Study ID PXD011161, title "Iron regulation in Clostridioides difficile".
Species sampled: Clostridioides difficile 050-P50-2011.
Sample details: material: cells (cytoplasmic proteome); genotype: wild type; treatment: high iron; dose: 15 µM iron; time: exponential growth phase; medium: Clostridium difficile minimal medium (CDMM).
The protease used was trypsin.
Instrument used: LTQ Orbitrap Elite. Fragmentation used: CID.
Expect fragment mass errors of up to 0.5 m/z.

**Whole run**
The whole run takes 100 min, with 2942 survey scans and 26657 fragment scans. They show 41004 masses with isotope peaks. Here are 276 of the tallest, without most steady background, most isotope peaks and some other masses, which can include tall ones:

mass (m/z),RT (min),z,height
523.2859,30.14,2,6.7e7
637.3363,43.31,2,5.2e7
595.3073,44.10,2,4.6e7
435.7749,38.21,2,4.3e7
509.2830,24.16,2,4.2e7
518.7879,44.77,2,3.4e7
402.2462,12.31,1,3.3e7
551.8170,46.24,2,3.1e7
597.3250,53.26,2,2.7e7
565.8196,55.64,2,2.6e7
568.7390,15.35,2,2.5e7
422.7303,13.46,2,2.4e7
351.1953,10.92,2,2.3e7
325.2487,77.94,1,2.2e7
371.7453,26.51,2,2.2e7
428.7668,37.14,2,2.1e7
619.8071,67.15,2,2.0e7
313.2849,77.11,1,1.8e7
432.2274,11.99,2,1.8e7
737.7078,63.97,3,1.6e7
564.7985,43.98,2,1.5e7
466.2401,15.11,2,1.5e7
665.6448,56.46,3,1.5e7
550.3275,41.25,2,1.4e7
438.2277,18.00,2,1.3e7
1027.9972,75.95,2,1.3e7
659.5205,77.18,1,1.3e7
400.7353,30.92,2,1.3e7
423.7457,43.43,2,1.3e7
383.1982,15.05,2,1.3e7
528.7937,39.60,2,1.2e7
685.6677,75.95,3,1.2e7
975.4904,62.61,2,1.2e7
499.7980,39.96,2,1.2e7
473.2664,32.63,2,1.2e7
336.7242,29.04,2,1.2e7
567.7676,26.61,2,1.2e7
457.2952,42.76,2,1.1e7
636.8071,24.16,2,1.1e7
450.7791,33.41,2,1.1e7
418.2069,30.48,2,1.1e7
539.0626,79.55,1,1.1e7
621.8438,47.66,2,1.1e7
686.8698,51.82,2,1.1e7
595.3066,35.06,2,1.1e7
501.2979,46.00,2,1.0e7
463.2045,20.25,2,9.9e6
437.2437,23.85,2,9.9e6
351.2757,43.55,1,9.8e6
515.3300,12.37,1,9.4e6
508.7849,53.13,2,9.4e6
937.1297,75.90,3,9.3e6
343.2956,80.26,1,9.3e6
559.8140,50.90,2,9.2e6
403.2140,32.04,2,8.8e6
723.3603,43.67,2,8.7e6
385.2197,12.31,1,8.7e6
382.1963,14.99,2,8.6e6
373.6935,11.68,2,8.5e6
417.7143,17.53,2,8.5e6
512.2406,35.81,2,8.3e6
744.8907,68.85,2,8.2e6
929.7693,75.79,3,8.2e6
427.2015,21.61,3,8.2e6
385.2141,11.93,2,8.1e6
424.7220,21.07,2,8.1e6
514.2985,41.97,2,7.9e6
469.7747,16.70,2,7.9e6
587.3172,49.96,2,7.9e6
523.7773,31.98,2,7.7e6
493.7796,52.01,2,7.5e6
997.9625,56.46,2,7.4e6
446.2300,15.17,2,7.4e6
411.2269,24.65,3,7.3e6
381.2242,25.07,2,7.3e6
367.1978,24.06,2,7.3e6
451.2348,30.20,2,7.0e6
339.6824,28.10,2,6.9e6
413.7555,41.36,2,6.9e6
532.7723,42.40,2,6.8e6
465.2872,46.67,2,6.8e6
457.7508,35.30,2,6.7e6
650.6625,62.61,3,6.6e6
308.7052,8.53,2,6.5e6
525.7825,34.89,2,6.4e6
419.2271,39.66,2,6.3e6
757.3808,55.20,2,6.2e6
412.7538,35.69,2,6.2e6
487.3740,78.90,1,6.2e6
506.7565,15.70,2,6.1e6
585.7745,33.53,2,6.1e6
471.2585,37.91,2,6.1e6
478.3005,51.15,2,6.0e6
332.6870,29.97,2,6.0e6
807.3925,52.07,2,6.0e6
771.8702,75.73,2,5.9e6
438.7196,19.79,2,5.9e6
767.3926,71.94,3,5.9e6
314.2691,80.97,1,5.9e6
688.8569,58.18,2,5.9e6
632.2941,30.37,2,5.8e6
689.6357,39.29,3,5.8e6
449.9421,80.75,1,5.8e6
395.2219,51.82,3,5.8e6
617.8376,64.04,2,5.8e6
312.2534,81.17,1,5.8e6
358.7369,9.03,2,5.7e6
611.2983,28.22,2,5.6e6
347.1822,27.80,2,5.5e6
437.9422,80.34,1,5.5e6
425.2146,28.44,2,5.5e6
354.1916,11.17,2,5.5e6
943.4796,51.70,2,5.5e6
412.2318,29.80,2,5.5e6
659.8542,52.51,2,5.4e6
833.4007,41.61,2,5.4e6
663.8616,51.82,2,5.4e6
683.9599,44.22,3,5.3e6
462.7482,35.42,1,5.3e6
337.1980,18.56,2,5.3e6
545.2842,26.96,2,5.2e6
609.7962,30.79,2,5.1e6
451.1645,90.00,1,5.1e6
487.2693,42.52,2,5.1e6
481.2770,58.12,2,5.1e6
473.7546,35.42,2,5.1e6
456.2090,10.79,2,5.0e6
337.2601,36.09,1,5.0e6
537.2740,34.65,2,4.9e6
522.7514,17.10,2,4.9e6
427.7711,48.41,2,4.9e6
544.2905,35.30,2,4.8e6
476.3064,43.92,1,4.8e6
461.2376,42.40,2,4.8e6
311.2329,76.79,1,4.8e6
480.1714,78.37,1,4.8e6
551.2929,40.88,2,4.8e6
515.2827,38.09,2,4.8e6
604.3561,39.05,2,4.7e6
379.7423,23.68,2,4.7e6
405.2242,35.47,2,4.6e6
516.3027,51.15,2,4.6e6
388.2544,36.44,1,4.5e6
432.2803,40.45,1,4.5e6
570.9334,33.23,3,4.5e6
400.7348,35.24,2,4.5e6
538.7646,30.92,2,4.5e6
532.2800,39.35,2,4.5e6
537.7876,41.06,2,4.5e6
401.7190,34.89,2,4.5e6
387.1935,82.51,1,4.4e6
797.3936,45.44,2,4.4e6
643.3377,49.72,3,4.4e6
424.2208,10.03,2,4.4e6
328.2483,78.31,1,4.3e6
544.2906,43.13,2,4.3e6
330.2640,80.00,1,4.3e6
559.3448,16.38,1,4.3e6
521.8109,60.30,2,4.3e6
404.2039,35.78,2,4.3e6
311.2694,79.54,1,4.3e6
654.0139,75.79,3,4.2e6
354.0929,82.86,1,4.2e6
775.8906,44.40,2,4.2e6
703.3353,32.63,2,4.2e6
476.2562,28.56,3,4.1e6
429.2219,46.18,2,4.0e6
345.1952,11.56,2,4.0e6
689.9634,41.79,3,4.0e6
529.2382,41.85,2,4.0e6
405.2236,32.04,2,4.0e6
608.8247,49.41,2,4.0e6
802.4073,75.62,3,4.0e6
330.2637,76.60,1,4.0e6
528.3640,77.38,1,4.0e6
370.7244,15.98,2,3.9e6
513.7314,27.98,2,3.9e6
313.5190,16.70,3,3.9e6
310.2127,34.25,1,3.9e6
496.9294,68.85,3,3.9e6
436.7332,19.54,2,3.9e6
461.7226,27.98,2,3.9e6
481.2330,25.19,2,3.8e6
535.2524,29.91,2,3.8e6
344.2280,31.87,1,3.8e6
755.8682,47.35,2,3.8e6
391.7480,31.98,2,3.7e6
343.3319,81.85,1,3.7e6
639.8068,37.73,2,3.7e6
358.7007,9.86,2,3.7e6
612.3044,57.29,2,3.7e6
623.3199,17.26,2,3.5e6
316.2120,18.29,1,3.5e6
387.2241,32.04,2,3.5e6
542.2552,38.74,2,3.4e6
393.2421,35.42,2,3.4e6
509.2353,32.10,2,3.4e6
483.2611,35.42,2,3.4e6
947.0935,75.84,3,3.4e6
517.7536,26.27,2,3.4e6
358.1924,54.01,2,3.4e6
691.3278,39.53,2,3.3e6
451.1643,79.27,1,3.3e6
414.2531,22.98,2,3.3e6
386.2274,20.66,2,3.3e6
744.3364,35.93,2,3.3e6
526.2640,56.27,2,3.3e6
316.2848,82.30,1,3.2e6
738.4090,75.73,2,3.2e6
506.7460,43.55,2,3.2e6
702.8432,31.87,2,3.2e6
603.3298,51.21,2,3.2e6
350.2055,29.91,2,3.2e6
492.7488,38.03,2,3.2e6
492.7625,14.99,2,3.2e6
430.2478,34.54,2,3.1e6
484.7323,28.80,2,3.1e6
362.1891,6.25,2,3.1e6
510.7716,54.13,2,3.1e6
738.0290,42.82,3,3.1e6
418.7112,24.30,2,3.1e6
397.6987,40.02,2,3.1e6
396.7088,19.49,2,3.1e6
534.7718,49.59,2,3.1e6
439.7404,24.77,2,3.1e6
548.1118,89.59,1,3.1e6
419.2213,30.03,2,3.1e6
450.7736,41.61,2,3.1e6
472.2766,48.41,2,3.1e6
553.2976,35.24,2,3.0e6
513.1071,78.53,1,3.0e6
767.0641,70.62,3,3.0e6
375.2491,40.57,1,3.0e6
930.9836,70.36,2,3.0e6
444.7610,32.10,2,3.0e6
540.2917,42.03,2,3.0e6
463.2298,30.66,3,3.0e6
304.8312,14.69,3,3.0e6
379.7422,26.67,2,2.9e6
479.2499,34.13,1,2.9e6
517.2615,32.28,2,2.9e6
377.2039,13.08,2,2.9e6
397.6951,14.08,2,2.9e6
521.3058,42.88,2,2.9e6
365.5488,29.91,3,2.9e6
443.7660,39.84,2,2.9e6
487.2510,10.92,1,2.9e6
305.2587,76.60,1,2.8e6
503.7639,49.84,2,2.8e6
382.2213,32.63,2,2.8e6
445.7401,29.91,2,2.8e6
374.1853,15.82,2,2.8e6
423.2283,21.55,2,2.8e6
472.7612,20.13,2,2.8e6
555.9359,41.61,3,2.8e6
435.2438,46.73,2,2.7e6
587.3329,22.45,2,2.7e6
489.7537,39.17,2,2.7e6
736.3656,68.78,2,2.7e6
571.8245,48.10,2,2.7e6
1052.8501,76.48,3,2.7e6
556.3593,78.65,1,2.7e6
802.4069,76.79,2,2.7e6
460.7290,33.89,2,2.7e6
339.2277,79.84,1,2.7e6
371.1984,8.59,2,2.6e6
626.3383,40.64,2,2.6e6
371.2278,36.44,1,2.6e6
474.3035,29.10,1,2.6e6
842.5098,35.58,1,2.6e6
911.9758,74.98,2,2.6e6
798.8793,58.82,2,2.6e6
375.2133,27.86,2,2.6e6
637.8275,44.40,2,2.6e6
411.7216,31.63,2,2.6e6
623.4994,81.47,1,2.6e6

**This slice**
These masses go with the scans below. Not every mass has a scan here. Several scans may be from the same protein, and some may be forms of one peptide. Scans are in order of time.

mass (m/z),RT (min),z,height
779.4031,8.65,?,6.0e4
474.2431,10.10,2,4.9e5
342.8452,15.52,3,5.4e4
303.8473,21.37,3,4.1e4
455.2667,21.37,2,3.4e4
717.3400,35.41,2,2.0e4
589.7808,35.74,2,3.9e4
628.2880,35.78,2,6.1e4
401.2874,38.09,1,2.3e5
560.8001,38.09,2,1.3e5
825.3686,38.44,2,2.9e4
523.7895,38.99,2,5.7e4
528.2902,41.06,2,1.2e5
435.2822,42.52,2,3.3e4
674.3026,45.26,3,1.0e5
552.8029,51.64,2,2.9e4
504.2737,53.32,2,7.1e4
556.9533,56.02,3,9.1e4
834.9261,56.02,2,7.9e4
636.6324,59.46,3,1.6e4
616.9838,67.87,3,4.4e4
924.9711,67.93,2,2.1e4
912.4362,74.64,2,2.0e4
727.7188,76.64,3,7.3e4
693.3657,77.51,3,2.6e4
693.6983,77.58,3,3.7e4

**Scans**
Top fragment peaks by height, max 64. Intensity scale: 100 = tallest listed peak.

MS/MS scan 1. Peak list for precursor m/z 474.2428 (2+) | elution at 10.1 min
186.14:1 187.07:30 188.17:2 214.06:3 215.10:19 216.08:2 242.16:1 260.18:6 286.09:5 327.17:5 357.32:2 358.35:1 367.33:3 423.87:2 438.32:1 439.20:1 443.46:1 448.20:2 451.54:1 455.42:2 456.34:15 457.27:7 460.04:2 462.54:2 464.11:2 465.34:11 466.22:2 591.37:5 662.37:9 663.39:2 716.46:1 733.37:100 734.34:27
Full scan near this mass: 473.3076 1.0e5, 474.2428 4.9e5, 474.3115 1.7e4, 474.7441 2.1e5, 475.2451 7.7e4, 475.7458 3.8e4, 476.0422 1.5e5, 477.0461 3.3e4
Assigned peaks:
- 187.07: a2
- 215.10: b2
- 286.09: b3
- 367.33: y7 2+
- 465.34: prec-H2O 2+
- 591.37: y5
- 662.37: y6
- 663.39: y6 isotope
- 733.37: y7
- 734.34: y7 isotope
Candidate: TIAANNSEK
Certainty: 99%

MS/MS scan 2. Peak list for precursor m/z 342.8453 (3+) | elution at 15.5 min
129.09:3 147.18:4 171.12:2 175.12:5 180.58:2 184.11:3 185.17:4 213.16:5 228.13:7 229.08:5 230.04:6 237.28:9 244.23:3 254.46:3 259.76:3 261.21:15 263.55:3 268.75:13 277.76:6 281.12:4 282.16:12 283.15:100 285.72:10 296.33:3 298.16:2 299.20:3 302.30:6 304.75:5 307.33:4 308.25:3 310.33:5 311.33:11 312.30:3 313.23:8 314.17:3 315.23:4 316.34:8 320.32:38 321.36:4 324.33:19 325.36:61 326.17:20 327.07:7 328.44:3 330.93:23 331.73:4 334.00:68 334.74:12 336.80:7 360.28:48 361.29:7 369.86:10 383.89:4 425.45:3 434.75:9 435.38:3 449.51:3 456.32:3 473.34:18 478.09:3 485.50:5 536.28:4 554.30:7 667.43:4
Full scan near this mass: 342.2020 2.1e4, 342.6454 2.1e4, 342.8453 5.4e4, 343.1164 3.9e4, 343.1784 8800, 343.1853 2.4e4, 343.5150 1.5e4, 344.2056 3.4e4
Assigned peaks:
- 147.18: y1
- 237.28: y4 2+
- 261.21: y2
- 268.75: b5-H2O 2+
- 325.36: b6-H2O 2+
- 334.00: b6 2+
- 360.28: y3
- 361.29: y3 isotope
- 434.75: y7 2+
- 473.34: y4
- 554.30: b5
- 667.43: b6
Candidate: GTHEELVNK
Certainty: 99%

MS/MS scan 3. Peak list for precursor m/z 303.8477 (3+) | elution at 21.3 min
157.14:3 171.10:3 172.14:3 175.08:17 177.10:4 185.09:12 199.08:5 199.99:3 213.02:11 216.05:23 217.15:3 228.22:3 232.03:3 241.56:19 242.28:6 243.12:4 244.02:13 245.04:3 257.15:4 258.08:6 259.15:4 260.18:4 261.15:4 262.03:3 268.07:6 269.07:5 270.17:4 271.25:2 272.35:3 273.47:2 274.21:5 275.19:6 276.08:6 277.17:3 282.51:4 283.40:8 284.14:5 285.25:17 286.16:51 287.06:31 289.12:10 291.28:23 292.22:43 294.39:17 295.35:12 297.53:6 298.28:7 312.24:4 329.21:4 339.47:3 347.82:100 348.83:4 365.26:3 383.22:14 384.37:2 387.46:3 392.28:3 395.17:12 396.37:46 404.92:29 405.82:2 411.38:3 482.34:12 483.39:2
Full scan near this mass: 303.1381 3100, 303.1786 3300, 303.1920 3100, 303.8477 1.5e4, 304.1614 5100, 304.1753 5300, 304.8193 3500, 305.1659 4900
Assigned peaks:
- 175.08: y1
- 216.05: b2
- 241.56: y4 2+
- 291.28: y5 2+
- 329.21: b3
- 347.82: y6 2+
- 383.22: y3
- 384.37: y3 isotope
- 404.92: y7 2+
- 482.34: y4
- 483.39: y4 isotope
Candidate: TNLVVAHR
Certainty: 99%

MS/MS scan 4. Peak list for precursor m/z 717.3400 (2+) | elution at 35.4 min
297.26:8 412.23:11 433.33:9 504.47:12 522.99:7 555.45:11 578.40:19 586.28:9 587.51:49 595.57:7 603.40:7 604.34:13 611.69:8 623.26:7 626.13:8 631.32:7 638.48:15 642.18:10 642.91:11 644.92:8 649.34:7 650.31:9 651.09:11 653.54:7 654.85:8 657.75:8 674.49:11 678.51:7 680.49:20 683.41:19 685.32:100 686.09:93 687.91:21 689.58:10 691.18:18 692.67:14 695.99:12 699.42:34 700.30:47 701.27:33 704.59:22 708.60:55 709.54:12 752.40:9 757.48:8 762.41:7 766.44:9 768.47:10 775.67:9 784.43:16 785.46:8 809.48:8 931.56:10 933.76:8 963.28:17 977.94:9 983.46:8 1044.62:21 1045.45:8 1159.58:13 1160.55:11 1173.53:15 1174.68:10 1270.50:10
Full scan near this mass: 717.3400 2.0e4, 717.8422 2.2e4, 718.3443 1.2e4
Assigned peaks:
- 412.23: y3
- 522.99: y8 2+
- 587.51: y9 2+
- 650.31: b5
- 708.60: prec-H2O 2+
- 762.41: b6-NH3
- 766.44: y6-H2O
- 784.43: y6
- 785.46: y6 isotope
- 931.56: y7
- 1044.62: y8
- 1045.45: y8 isotope
- 1159.58: b9
- 1160.55: b9 isotope
- 1173.53: y9
- 1174.68: y9 isotope
- 1270.50: b10-NH3
Candidate: FIEIM(+15.99)EQDHQK
Certainty: 99%

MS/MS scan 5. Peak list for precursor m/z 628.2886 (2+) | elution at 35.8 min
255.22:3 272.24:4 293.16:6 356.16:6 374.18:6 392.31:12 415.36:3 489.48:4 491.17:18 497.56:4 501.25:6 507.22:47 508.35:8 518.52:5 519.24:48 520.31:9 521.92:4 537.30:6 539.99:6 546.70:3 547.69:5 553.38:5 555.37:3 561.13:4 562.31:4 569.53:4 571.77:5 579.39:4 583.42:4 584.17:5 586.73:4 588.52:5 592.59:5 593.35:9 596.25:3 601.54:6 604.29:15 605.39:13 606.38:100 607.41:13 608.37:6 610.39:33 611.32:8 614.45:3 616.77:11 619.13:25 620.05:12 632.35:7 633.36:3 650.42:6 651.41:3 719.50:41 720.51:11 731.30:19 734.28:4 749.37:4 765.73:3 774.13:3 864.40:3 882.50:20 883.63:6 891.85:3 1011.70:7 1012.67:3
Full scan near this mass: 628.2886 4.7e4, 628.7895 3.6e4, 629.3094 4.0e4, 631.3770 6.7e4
Assigned peaks:
- 356.16: b3-H2O
- 374.18: b3
- 392.31: y4
- 507.22: y5
- 508.35: y5 isotope
- 519.24: b4-H2O
- 520.31: b4-H2O isotope
- 537.30: b4
- 606.38: y6
- 607.41: y6 isotope
- 619.13: prec-H2O 2+
- 632.35: b5-H2O
- 633.36: b5-H2O isotope
- 650.42: b5
- 651.41: b5 isotope
- 719.50: y7
- 720.51: y7 isotope
- 731.30: b6-H2O
- 749.37: b6
- 864.40: b7
- 882.50: y8
- 883.63: y8 isotope
Candidate: EDEYIVDGSTK
Certainty: 99%

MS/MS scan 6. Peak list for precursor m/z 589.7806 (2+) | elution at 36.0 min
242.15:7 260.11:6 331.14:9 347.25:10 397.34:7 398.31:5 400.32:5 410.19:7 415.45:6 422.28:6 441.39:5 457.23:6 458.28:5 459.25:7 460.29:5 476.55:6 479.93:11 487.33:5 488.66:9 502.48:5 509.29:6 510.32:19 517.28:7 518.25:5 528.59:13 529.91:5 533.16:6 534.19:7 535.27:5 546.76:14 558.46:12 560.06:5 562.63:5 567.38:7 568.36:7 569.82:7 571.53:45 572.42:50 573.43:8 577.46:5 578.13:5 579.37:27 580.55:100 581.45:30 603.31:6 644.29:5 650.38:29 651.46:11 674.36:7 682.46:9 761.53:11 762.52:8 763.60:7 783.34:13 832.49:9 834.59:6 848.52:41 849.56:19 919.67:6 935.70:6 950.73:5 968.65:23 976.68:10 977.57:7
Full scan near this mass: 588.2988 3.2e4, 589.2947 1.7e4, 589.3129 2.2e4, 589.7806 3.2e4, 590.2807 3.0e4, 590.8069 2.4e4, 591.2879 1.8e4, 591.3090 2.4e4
Assigned peaks:
- 331.14: b4
- 347.25: y3
- 400.32: b5-H2O
- 479.93: y10-H2O 2+
- 517.28: y5
- 533.16: b6
- 580.55: prec-H2O 2+
- 644.29: b7-H2O
- 761.53: y7
- 832.49: b9
- 848.52: y8
- 849.56: y8 isotope
- 976.68: y10
- 977.57: y10 isotope
Candidate: DSGASDEGLSIK
Certainty: 99%

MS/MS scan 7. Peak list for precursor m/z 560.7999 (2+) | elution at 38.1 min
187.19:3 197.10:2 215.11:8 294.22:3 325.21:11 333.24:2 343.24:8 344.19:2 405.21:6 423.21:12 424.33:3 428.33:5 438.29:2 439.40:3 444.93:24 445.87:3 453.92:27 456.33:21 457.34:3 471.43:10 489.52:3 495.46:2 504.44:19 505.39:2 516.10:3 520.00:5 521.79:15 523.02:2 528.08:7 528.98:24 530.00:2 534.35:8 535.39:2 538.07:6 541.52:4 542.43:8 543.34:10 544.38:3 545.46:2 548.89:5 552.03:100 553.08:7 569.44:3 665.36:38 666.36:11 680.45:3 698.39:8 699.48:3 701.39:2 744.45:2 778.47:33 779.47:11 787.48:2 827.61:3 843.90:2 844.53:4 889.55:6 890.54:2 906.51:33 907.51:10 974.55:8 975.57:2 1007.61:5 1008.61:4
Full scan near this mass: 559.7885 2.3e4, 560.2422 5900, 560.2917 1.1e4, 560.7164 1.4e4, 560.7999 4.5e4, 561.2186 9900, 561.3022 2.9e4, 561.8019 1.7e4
Assigned peaks:
- 187.19: a2
- 197.10: b2-H2O
- 215.11: b2
- 294.22: y2
- 325.21: b3-H2O
- 333.24: y5 2+
- 343.24: b3
- 405.21: y3-H2O
- 423.21: y3
- 424.33: y3 isotope
- 428.33: a4
- 438.29: b4-H2O
- 444.93: y7-H2O 2+
- 453.92: y7 2+
- 456.33: b4
- 457.34: b4 isotope
- 504.44: y8 2+
- 534.35: y4-H2O
- 535.39: y4-H2O isotope
- 552.03: prec-H2O 2+
- 569.44: b5
- 665.36: y5
- 666.36: y5 isotope
- 680.45: b6-H2O
- 698.39: b6
- 699.48: b6 isotope
- 778.47: y6
- 779.47: y6 isotope
- 827.61: b7
- 889.55: y7-NH3
- 890.54: y7-NH3 isotope
- 906.51: y7
- 907.51: y7 isotope
- 974.55: b8
- 975.57: b8 isotope
- 1007.61: y8
- 1008.61: y8 isotope
Candidate: ITQLLEEM(+15.99)K
Certainty: 99%

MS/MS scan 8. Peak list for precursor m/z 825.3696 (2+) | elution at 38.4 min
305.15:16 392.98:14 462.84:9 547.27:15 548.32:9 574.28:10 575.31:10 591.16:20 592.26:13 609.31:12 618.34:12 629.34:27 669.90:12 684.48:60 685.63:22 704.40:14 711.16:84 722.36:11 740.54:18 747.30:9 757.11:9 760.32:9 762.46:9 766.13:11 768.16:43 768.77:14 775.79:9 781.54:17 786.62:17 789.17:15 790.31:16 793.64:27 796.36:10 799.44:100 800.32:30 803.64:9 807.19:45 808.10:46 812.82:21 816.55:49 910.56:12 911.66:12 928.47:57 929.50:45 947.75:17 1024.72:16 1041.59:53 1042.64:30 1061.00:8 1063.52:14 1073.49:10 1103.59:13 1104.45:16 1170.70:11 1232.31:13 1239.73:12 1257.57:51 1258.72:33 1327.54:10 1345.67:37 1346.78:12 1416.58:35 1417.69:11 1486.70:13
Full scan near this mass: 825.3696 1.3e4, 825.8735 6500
Assigned peaks: -
Candidate: unidentified

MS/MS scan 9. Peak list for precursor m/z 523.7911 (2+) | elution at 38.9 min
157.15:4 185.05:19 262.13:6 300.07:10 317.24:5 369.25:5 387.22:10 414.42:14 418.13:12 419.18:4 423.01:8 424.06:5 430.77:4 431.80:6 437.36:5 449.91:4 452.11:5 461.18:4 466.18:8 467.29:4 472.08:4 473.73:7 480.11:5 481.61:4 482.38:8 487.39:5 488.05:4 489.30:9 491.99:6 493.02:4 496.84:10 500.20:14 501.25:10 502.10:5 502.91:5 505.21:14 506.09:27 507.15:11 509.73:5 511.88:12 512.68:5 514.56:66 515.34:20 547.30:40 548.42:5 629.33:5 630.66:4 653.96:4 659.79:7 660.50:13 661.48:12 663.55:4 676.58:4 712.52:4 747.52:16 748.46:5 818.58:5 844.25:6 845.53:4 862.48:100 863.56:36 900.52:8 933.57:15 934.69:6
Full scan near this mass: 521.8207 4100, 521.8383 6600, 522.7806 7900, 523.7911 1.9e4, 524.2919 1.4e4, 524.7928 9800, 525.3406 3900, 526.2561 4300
Assigned peaks:
- 157.15: a2
- 185.05: b2
- 300.07: b3
- 317.24: y3
- 369.25: b4-H2O
- 387.22: b4
- 418.13: y4
- 419.18: y4 isotope
- 482.38: b5-H2O
- 500.20: b5
- 514.56: prec-H2O 2+
- 547.30: y5
- 548.42: y5 isotope
- 629.33: b6
- 660.50: y6
- 712.52: b7-H2O
- 747.52: y7
- 748.46: y7 isotope
- 845.53: y8-NH3
- 862.48: y8
- 863.56: y8 isotope
- 900.52: b9
- 933.57: y9
- 934.69: y9 isotope
Candidate: LADSIETAVK
Certainty: 99%

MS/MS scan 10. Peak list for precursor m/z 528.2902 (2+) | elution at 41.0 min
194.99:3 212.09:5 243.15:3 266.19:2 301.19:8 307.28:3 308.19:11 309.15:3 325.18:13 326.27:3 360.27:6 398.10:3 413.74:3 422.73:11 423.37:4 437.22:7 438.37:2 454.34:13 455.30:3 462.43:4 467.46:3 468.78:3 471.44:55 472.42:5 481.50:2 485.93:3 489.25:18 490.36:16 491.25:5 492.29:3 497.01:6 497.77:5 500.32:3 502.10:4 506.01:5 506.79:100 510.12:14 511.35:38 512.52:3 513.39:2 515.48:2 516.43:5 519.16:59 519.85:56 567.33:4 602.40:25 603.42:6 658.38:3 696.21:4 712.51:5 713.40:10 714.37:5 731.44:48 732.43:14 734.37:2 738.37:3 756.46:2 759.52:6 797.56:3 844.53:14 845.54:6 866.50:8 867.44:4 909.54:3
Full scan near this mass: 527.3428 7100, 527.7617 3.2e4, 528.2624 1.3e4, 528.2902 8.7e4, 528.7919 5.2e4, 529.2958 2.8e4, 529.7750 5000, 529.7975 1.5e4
Assigned peaks:
- 212.09: b2
- 307.28: b3-H2O
- 308.19: b3-NH3
- 325.18: b3
- 360.27: y3
- 422.73: y7 2+
- 437.22: b4-NH3
- 438.37: b4-NH3 isotope
- 454.34: b4
- 455.30: b4 isotope
- 471.44: y8 2+
- 489.25: y4
- 519.16: prec-H2O 2+
- 567.33: b5
- 602.40: y5
- 603.42: y5 isotope
- 713.40: y6-H2O
- 731.44: y6
- 732.43: y6 isotope
- 844.53: y7
- 845.54: y7 isotope
- 909.54: b8
Candidate: NPIELENVK
Certainty: 99%

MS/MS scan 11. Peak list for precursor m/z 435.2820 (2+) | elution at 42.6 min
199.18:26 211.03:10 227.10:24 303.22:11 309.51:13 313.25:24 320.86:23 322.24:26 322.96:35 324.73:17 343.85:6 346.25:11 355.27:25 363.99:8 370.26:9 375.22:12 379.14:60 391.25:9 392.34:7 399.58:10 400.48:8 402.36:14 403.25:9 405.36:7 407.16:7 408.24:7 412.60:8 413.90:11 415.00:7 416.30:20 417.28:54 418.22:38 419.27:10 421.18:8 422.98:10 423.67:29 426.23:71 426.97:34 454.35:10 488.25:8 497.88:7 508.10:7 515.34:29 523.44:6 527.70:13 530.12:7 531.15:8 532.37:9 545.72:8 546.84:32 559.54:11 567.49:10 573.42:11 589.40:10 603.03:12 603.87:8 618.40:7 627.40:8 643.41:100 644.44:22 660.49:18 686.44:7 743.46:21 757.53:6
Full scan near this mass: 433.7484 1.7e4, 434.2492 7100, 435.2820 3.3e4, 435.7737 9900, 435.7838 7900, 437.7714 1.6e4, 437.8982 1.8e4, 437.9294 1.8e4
Assigned peaks:
- 199.18: a2
- 227.10: b2
- 303.22: y2
- 322.24: y5 2+
- 355.27: b3
- 379.14: y6 2+
- 416.30: y3
- 426.23: prec-H2O 2+
- 454.35: b4
- 515.34: y4
- 567.49: b5
- 643.41: y5
- 644.44: y5 isotope
Candidate: LIQVLQR
Certainty: 95%

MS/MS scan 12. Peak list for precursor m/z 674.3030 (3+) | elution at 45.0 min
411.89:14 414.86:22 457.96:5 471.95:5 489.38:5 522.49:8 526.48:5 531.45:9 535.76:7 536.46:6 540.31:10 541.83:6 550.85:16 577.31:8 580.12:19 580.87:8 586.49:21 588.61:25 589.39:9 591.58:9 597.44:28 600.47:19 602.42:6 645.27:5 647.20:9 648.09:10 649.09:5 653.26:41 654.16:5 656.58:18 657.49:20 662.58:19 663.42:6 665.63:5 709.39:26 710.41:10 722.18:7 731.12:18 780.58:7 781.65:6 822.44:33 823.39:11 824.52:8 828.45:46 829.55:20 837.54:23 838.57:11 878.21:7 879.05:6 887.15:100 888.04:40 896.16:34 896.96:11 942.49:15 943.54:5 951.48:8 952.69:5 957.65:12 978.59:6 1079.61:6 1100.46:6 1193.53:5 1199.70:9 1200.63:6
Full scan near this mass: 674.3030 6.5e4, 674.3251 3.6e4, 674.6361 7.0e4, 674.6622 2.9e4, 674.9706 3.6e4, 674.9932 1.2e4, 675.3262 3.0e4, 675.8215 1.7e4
Assigned peaks:
- 411.89: y6 2+
- 457.96: b8 2+
- 522.49: b9 2+
- 541.83: b10-H2O 2+
- 550.85: b10 2+
- 580.12: y4
- 600.47: b11 2+
- 709.39: y5
- 710.41: y5 isotope
- 731.12: y12 2+
- 780.58: y13 2+
- 822.44: y6
- 823.39: y6 isotope
- 828.45: y14-H2O 2+
- 837.54: y14 2+
- 887.15: y15 2+
- 978.59: y8
- 1100.46: b10
- 1199.70: b11
- 1200.63: b11 isotope
Candidate: TM(+15.99)VNVSHEEGVLEM(+15.99)EER
Certainty: 99%

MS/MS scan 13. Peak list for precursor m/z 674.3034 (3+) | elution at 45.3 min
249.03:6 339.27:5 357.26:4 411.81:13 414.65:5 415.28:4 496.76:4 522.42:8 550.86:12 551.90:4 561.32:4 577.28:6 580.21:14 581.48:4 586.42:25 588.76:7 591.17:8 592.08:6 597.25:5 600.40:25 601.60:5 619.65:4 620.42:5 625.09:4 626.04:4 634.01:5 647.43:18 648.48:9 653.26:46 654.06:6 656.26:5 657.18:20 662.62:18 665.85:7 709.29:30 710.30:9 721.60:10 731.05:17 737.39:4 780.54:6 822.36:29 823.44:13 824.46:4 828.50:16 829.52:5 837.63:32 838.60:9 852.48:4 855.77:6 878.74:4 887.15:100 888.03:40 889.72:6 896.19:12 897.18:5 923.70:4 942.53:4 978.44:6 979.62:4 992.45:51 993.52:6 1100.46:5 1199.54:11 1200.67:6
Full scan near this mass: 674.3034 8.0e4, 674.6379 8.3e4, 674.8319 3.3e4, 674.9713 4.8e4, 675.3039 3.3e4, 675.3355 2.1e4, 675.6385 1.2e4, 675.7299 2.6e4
Same precursor as scan 12 and at about the same time. Shared peaks include that scan's y5, y6, y6 2+, y8, y12 2+, y13 2+, y14 2+ and y15 2+.
Assigned peaks:
- 249.03: b2
- 411.81: y6 2+
- 415.28: y3-H2O
- 522.42: b9 2+
- 550.86: b10 2+
- 561.32: b5
- 580.21: y4
- 600.40: b11 2+
- 657.18: b12 2+
- 709.29: y5
- 710.30: y5 isotope
- 721.60: b13 2+
- 731.05: y12 2+
- 780.54: y13 2+
- 822.36: y6
- 823.44: y6 isotope
- 828.50: y14-H2O 2+
- 837.63: y14 2+
- 887.15: y15 2+
- 978.44: y8
- 979.62: y8 isotope
- 1100.46: b10
- 1199.54: b11
- 1200.67: b11 isotope
Candidate: TM(+15.99)VNVSHEEGVLEM(+15.99)EER
Certainty: 99%

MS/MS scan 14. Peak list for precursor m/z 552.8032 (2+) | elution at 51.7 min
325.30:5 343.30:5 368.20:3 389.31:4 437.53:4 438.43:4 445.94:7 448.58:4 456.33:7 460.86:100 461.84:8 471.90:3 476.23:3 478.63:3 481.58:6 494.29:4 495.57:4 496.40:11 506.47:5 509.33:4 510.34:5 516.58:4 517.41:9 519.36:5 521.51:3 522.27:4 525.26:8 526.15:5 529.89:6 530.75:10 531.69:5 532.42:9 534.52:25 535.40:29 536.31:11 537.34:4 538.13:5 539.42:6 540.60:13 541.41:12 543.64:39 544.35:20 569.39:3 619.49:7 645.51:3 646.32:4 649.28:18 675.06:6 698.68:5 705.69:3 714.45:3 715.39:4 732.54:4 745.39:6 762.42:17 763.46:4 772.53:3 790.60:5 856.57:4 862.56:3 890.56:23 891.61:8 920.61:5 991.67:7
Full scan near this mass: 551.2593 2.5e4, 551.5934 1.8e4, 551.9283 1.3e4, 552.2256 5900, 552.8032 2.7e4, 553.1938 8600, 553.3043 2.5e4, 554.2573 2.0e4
Compared with scan 7, this peptide measures about 15.99 Da lighter. Shared peaks include that scan's b3, b4 and b5. Moved by the same mass, divided by the ion's charge: that scan's y5 to 649.28, y6 to 762.42, y7 to 890.56, y8 2+ to 496.40.
Assigned peaks:
- 343.30: b3
- 389.31: y3-H2O
- 456.33: b4
- 496.40: y8 2+
- 536.31: y4
- 537.34: y4 isotope
- 543.64: prec-H2O 2+
- 569.39: b5
- 649.28: y5
- 745.39: y6-NH3
- 762.42: y6
- 763.46: y6 isotope
- 890.56: y7
- 891.61: y7 isotope
Candidate: ITQLLEEMK
Certainty: 99%

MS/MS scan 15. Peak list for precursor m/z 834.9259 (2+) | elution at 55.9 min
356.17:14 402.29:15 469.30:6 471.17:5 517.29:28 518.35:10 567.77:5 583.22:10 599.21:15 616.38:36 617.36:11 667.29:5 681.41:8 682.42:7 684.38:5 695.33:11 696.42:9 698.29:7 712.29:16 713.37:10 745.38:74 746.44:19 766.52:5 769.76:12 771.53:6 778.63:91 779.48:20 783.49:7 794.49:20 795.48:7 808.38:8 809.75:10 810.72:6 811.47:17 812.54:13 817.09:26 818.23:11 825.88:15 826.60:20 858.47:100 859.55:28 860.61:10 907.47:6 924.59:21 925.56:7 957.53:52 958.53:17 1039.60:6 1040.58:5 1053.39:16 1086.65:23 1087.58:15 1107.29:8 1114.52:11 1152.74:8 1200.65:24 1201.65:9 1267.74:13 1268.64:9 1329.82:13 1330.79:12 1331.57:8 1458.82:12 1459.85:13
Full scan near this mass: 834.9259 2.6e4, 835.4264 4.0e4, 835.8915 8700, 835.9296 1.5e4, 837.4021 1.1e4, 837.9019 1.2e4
Assigned peaks:
- 402.29: y3
- 469.30: b4
- 517.29: y4
- 518.35: y4 isotope
- 583.22: b5
- 616.38: y5
- 617.36: y5 isotope
- 684.38: a6
- 695.33: b6-NH3
- 712.29: b6
- 713.37: b6 isotope
- 745.38: y6
- 746.44: y6 isotope
- 778.63: y13 2+
- 783.49: a7
- 811.47: b7
- 825.88: prec-H2O 2+
- 858.47: y7
- 859.55: y7 isotope
- 907.47: b8-NH3
- 924.59: b8
- 925.56: b8 isotope
- 957.53: y8
- 958.53: y8 isotope
- 1053.39: b9
- 1086.65: y9
- 1087.58: y9 isotope
- 1152.74: b10
- 1200.65: y10
- 1201.65: y10 isotope
- 1267.74: b11
- 1268.64: b11 isotope
- 1329.82: y11
- 1330.79: y11 isotope
- 1458.82: y12
- 1459.85: y12 isotope
Candidate: LPEENEVIEVDNIR
Certainty: 99%

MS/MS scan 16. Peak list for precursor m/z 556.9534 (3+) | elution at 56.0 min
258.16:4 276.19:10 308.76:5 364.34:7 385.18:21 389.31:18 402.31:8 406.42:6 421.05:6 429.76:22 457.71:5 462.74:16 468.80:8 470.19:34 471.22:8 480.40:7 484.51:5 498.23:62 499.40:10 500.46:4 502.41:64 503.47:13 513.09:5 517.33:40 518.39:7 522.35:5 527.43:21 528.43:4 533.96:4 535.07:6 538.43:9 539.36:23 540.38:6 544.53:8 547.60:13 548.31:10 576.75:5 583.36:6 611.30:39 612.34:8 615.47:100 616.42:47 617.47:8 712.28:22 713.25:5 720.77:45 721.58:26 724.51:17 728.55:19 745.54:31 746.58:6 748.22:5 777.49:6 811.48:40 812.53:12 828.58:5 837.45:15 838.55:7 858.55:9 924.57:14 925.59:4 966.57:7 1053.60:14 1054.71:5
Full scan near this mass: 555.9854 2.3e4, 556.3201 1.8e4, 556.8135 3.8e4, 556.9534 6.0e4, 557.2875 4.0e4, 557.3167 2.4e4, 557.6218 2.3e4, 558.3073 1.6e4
Same neutral mass as scan 15, in a different charge state and at about the same time. The peaks in common include scan 15's b7, b8, b9, y3, y4, y5, y6 and y7.
Assigned peaks:
- 308.76: y5 2+
- 402.31: y3
- 406.42: b7 2+
- 429.76: y7 2+
- 462.74: b8 2+
- 517.33: y4
- 527.43: b9 2+
- 583.36: b5
- 616.42: y5
- 617.47: y5 isotope
- 712.28: b6
- 713.25: b6 isotope
- 745.54: y6
- 746.58: y6 isotope
- 811.48: b7
- 812.53: b7 isotope
- 858.55: y7
- 924.57: b8
- 925.59: b8 isotope
- 1053.60: b9
- 1054.71: b9 isotope
Candidate: LPEENEVIEVDNIR
Certainty: 99%

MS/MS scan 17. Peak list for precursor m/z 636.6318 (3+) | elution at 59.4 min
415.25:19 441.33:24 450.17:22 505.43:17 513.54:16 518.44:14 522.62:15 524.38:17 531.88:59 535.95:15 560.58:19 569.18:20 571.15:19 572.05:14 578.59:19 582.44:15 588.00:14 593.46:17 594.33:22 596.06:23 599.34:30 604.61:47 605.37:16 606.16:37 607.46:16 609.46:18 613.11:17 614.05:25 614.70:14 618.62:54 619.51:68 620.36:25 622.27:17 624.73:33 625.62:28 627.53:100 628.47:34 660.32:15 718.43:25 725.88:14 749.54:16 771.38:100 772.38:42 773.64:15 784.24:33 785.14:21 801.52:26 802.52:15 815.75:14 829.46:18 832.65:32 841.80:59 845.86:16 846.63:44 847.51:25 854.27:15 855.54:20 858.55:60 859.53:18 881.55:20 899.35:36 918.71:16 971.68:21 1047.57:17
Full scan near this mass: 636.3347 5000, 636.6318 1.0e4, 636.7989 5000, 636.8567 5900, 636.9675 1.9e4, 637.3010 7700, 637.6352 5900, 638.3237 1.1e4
Assigned peaks:
- 450.17: y8 2+
- 505.43: b8 2+
- 531.88: y9 2+
- 596.06: y10 2+
- 599.34: y5
- 660.32: y11 2+
- 718.43: b6
- 771.38: y7
- 772.38: y7 isotope
- 784.24: y13 2+
- 829.46: b7-NH3
- 841.80: y14 2+
- 881.55: b15 2+
- 899.35: y8
Candidate: LINFTEQYQN(+0.98)GM(+15.99)TGFK
Certainty: 95%

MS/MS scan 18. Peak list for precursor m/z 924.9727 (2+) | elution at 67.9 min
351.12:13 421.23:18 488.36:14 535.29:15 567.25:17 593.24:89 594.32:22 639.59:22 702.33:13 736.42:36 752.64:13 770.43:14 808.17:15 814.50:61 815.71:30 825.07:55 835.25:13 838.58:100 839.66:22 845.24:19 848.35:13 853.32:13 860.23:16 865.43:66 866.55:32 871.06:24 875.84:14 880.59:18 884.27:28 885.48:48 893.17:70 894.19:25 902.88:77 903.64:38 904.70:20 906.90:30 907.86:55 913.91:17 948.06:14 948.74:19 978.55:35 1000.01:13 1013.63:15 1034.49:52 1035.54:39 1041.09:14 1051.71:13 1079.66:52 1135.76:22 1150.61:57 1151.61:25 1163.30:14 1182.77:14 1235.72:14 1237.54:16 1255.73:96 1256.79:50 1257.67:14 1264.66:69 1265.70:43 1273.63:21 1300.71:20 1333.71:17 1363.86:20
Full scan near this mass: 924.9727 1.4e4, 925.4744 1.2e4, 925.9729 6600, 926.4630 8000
Assigned peaks:
- 351.12: y3
- 535.29: y5
- 736.42: y7
- 770.43: b8
- 825.07: y16 2+
- 865.43: y8
- 866.55: y8 isotope
- 978.55: y9
- 1079.66: y10
- 1150.61: y11
- 1151.61: y11 isotope
- 1264.66: y12
- 1265.70: y12 isotope
- 1363.86: y13
Candidate: VTIGDVNATLENSIAGM(+15.99)K
Certainty: 99%

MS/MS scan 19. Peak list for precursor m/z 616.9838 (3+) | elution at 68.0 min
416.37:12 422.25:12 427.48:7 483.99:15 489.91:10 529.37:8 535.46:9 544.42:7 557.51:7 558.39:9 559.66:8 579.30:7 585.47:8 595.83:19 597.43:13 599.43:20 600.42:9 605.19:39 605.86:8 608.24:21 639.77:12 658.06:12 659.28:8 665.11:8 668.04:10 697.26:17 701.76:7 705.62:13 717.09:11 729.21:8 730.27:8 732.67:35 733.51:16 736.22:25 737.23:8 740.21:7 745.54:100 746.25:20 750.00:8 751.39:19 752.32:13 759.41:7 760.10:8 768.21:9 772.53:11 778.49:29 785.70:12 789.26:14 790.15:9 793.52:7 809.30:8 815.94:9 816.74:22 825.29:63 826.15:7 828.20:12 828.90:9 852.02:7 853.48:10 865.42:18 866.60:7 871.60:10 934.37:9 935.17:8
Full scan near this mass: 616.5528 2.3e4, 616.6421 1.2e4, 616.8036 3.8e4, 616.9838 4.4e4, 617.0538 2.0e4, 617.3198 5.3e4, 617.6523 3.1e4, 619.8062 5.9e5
The same neutral mass as scan 18, in a different charge state and at about the same time. Recurring here: scan 18's y5, y7, y8 and y16 2+.
Assigned peaks:
- 422.25: y4
- 489.91: y9 2+
- 535.46: y5
- 585.47: b6
- 605.19: b12-H2O 2+ or y6-NH3
- 658.06: b13 2+
- 736.22: y7
- 737.23: y7 isotope
- 740.21: y14 2+
- 750.00: b15 2+
- 778.49: b16 2+
- 825.29: y16 2+
- 852.02: b17 2+
- 865.42: y8
- 866.60: y8 isotope
- 871.60: b9
Candidate: VTIGDVNATLENSIAGM(+15.99)K
Certainty: 99%

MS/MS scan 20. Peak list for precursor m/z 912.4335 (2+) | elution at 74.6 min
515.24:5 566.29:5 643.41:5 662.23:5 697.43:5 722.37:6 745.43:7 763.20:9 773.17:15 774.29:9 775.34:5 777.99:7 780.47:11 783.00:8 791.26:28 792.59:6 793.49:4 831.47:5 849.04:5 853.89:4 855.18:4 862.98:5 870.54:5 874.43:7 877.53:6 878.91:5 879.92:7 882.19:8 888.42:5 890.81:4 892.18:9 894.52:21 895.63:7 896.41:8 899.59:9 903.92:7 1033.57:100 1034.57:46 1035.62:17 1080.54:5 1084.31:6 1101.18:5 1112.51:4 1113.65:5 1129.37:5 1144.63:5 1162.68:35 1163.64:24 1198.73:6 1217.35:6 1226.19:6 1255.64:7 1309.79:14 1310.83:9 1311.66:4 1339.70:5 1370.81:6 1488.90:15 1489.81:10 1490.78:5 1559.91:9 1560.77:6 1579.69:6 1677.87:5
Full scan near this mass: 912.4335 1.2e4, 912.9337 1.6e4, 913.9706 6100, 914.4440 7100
Assigned peaks: -
Candidate: none found

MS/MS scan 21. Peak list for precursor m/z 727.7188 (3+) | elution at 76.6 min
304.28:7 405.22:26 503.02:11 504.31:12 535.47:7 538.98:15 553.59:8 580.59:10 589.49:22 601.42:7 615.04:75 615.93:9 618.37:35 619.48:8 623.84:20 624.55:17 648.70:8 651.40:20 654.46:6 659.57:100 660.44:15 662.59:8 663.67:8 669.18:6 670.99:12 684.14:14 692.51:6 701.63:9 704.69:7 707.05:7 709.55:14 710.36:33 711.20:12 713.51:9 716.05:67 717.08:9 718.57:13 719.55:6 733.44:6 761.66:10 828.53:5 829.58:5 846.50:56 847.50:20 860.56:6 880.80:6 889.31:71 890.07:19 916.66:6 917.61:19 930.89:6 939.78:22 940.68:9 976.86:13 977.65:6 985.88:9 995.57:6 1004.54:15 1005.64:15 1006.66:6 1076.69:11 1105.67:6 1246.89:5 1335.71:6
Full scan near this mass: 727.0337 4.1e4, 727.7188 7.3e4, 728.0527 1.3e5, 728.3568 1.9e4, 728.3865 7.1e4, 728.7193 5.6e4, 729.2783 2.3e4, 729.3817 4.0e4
Assigned peaks:
- 304.28: y2
- 405.22: y3
- 503.02: y9 2+
- 504.31: y4
- 535.47: b5
- 538.98: b10 2+
- 553.59: y10 2+
- 580.59: b11-H2O 2+ or y11-NH3 2+
- 589.49: b11 2+
- 601.42: y5-NH3
- 618.37: y5
- 619.48: y5 isotope
- 623.84: b12-H2O 2+
- 659.57: b13-H2O 2+
- 710.36: y13 2+
- 716.05: b14-H2O 2+
- 733.44: y6
- 761.66: b7
- 828.53: y7-H2O
- 846.50: y7
- 847.50: y7 isotope
- 889.31: b17 2+
- 917.61: y8
- 939.78: b18 2+
- 985.88: y18 2+
- 1004.54: y9
- 1076.69: b10
- 1105.67: y10
- 1335.71: b13
Candidate: NPPIIILDEATSALDNVTER
Certainty: 99%

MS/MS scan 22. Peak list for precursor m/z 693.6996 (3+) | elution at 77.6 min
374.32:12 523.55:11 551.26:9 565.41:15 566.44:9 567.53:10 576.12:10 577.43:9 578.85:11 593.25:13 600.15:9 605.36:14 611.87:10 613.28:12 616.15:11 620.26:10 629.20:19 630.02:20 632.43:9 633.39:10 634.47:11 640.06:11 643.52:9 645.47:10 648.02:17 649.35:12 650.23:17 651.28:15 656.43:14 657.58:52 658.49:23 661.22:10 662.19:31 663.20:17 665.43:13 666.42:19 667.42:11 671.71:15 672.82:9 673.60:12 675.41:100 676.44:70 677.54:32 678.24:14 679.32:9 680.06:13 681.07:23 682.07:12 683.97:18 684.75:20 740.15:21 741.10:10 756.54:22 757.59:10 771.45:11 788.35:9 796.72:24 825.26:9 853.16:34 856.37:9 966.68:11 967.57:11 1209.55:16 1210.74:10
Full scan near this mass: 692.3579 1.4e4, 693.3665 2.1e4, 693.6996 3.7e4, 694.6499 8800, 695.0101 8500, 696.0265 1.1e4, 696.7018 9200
Assigned peaks:
- 374.32: y3
- 605.36: b10 2+
- 657.58: y6 or y12 2+
- 662.19: b11 2+
- 740.15: b13 2+
- 756.54: y7
- 757.59: y7 isotope
- 796.72: b14 2+
- 853.16: b15 2+
- 1209.55: b10
- 1210.74: b10 isotope
Candidate: M(+15.99)PVYEETIDDIVGILNIK as its M+1 isotope
Certainty: 75%
Next best: other, probability 25%

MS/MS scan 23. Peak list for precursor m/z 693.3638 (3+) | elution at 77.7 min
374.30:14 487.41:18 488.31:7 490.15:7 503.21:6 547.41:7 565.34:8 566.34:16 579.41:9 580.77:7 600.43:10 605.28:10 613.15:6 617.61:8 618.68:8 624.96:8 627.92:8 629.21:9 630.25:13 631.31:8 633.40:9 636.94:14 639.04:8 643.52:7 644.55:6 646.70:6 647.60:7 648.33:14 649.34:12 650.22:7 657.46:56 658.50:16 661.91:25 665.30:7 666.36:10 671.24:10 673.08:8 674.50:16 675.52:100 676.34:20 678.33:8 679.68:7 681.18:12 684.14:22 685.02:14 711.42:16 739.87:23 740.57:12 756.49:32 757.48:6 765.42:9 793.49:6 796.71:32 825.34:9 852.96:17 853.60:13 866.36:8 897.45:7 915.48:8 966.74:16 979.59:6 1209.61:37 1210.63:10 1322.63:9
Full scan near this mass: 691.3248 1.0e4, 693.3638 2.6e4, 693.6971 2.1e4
Assigned peaks:
- 374.30: y3
- 487.41: y4
- 488.31: y4 isotope
- 600.43: y5
- 605.28: b10 2+
- 657.46: y6
- 658.50: y6 isotope
- 661.91: b11 2+
- 711.42: b12 2+
- 739.87: b13 2+
- 756.49: y7
- 757.48: y7 isotope
- 765.42: b6
- 796.71: b14 2+
- 852.96: b15 2+
- 866.36: b7
- 966.74: b17 2+
- 979.59: b8
- 1209.61: b10
- 1210.63: b10 isotope
- 1322.63: b11
Candidate: M(+15.99)PVYEETIDDIVGILNIK
Certainty: 99%

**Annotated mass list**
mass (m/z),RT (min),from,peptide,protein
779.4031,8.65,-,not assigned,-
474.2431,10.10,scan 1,TIAANNSEK,Membrane protein (A0AAX3GWJ7)
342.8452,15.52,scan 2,GTHEELVNK,ABC transporter multidrug-family ATP-binding/permease (A0AAX3GWF5)
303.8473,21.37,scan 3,TNLVVAHR,ABC transporter multidrug-family ATP-binding/permease (A0AAX3GWF5)
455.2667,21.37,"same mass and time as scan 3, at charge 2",TNLVVAHR,ABC transporter multidrug-family ATP-binding/permease (A0AAX3GWF5)
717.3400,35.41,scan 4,FIEIM(+15.99)EQDHQK,ABC transporter multidrug-family ATP-binding/permease (A0AAX3GWF5)
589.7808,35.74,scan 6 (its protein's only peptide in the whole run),DSGASDEGLSIK,"Transporter, Major Facilitator Superfamily (MFS) (A0AB74R8F8) (rests on one peptide)"
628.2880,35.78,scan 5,EDEYIVDGSTK,Membrane protein (A0AAX3GWJ7)
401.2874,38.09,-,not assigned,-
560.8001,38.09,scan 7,ITQLLEEM(+15.99)K,Membrane protein (A0AAX3GWJ7)
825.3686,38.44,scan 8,not assigned,-
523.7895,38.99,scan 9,LADSIETAVK,uvrA
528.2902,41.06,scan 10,NPIELENVK,ABC transporter multidrug-family ATP-binding/permease (A0AAX3GWF5)
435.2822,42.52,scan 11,LIQVLQR,uvrA
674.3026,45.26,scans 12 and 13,TM(+15.99)VNVSHEEGVLEM(+15.99)EER,Membrane protein (A0AAX3GWJ7)
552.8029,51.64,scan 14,ITQLLEEMK,Membrane protein (A0AAX3GWJ7)
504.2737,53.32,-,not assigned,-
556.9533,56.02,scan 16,LPEENEVIEVDNIR,Membrane protein (A0AAX3GWJ7)
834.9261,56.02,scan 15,LPEENEVIEVDNIR,Membrane protein (A0AAX3GWJ7)
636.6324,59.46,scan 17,LINFTEQYQN(+0.98)GM(+15.99)TGFK,ABC transporter multidrug-family ATP-binding/permease (A0AAX3GWF5)
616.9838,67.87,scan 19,VTIGDVNATLENSIAGM(+15.99)K,ABC transporter multidrug-family ATP-binding/permease (A0AAX3GWF5)
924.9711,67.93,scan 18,VTIGDVNATLENSIAGM(+15.99)K,ABC transporter multidrug-family ATP-binding/permease (A0AAX3GWF5)
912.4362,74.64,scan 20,not assigned,-
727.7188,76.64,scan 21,NPPIIILDEATSALDNVTER,ABC transporter multidrug-family ATP-binding/permease (A0AAX3GWF5)
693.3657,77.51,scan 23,M(+15.99)PVYEETIDDIVGILNIK,Membrane protein (A0AAX3GWJ7)
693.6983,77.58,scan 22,M(+15.99)PVYEETIDDIVGILNIK as its M+1 isotope (uncertain),"Membrane protein (A0AAX3GWJ7), if the peptide is right"

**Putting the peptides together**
- Scans 1, 5, 7, 12, 13, 14, 15, 16 and 23: 6 peptides of Membrane protein (SAMEA1710456_00636, A0AAX3GWJ7). These scans cover residues 116-124, 176-192, 240-257, 288-296, 345-355 and 386-399 of its 417 residues. Scan 22 may belong here too.
- Scans 2, 3, 4, 10, 17, 18, 19 and 21: 7 peptides of ABC transporter multidrug-family ATP-binding/permease (SAMEA1710456_00592, A0AAX3GWF5). These scans cover residues 187-204, 290-305, 307-317, 321-329, 486-505, 519-526 and 548-556 of its 566 residues.
- Scans 9 and 11: 2 peptides of UvrABC system protein A (uvrA, Q180Q9). These scans cover residues 218-227 and 871-877 of its 941 residues.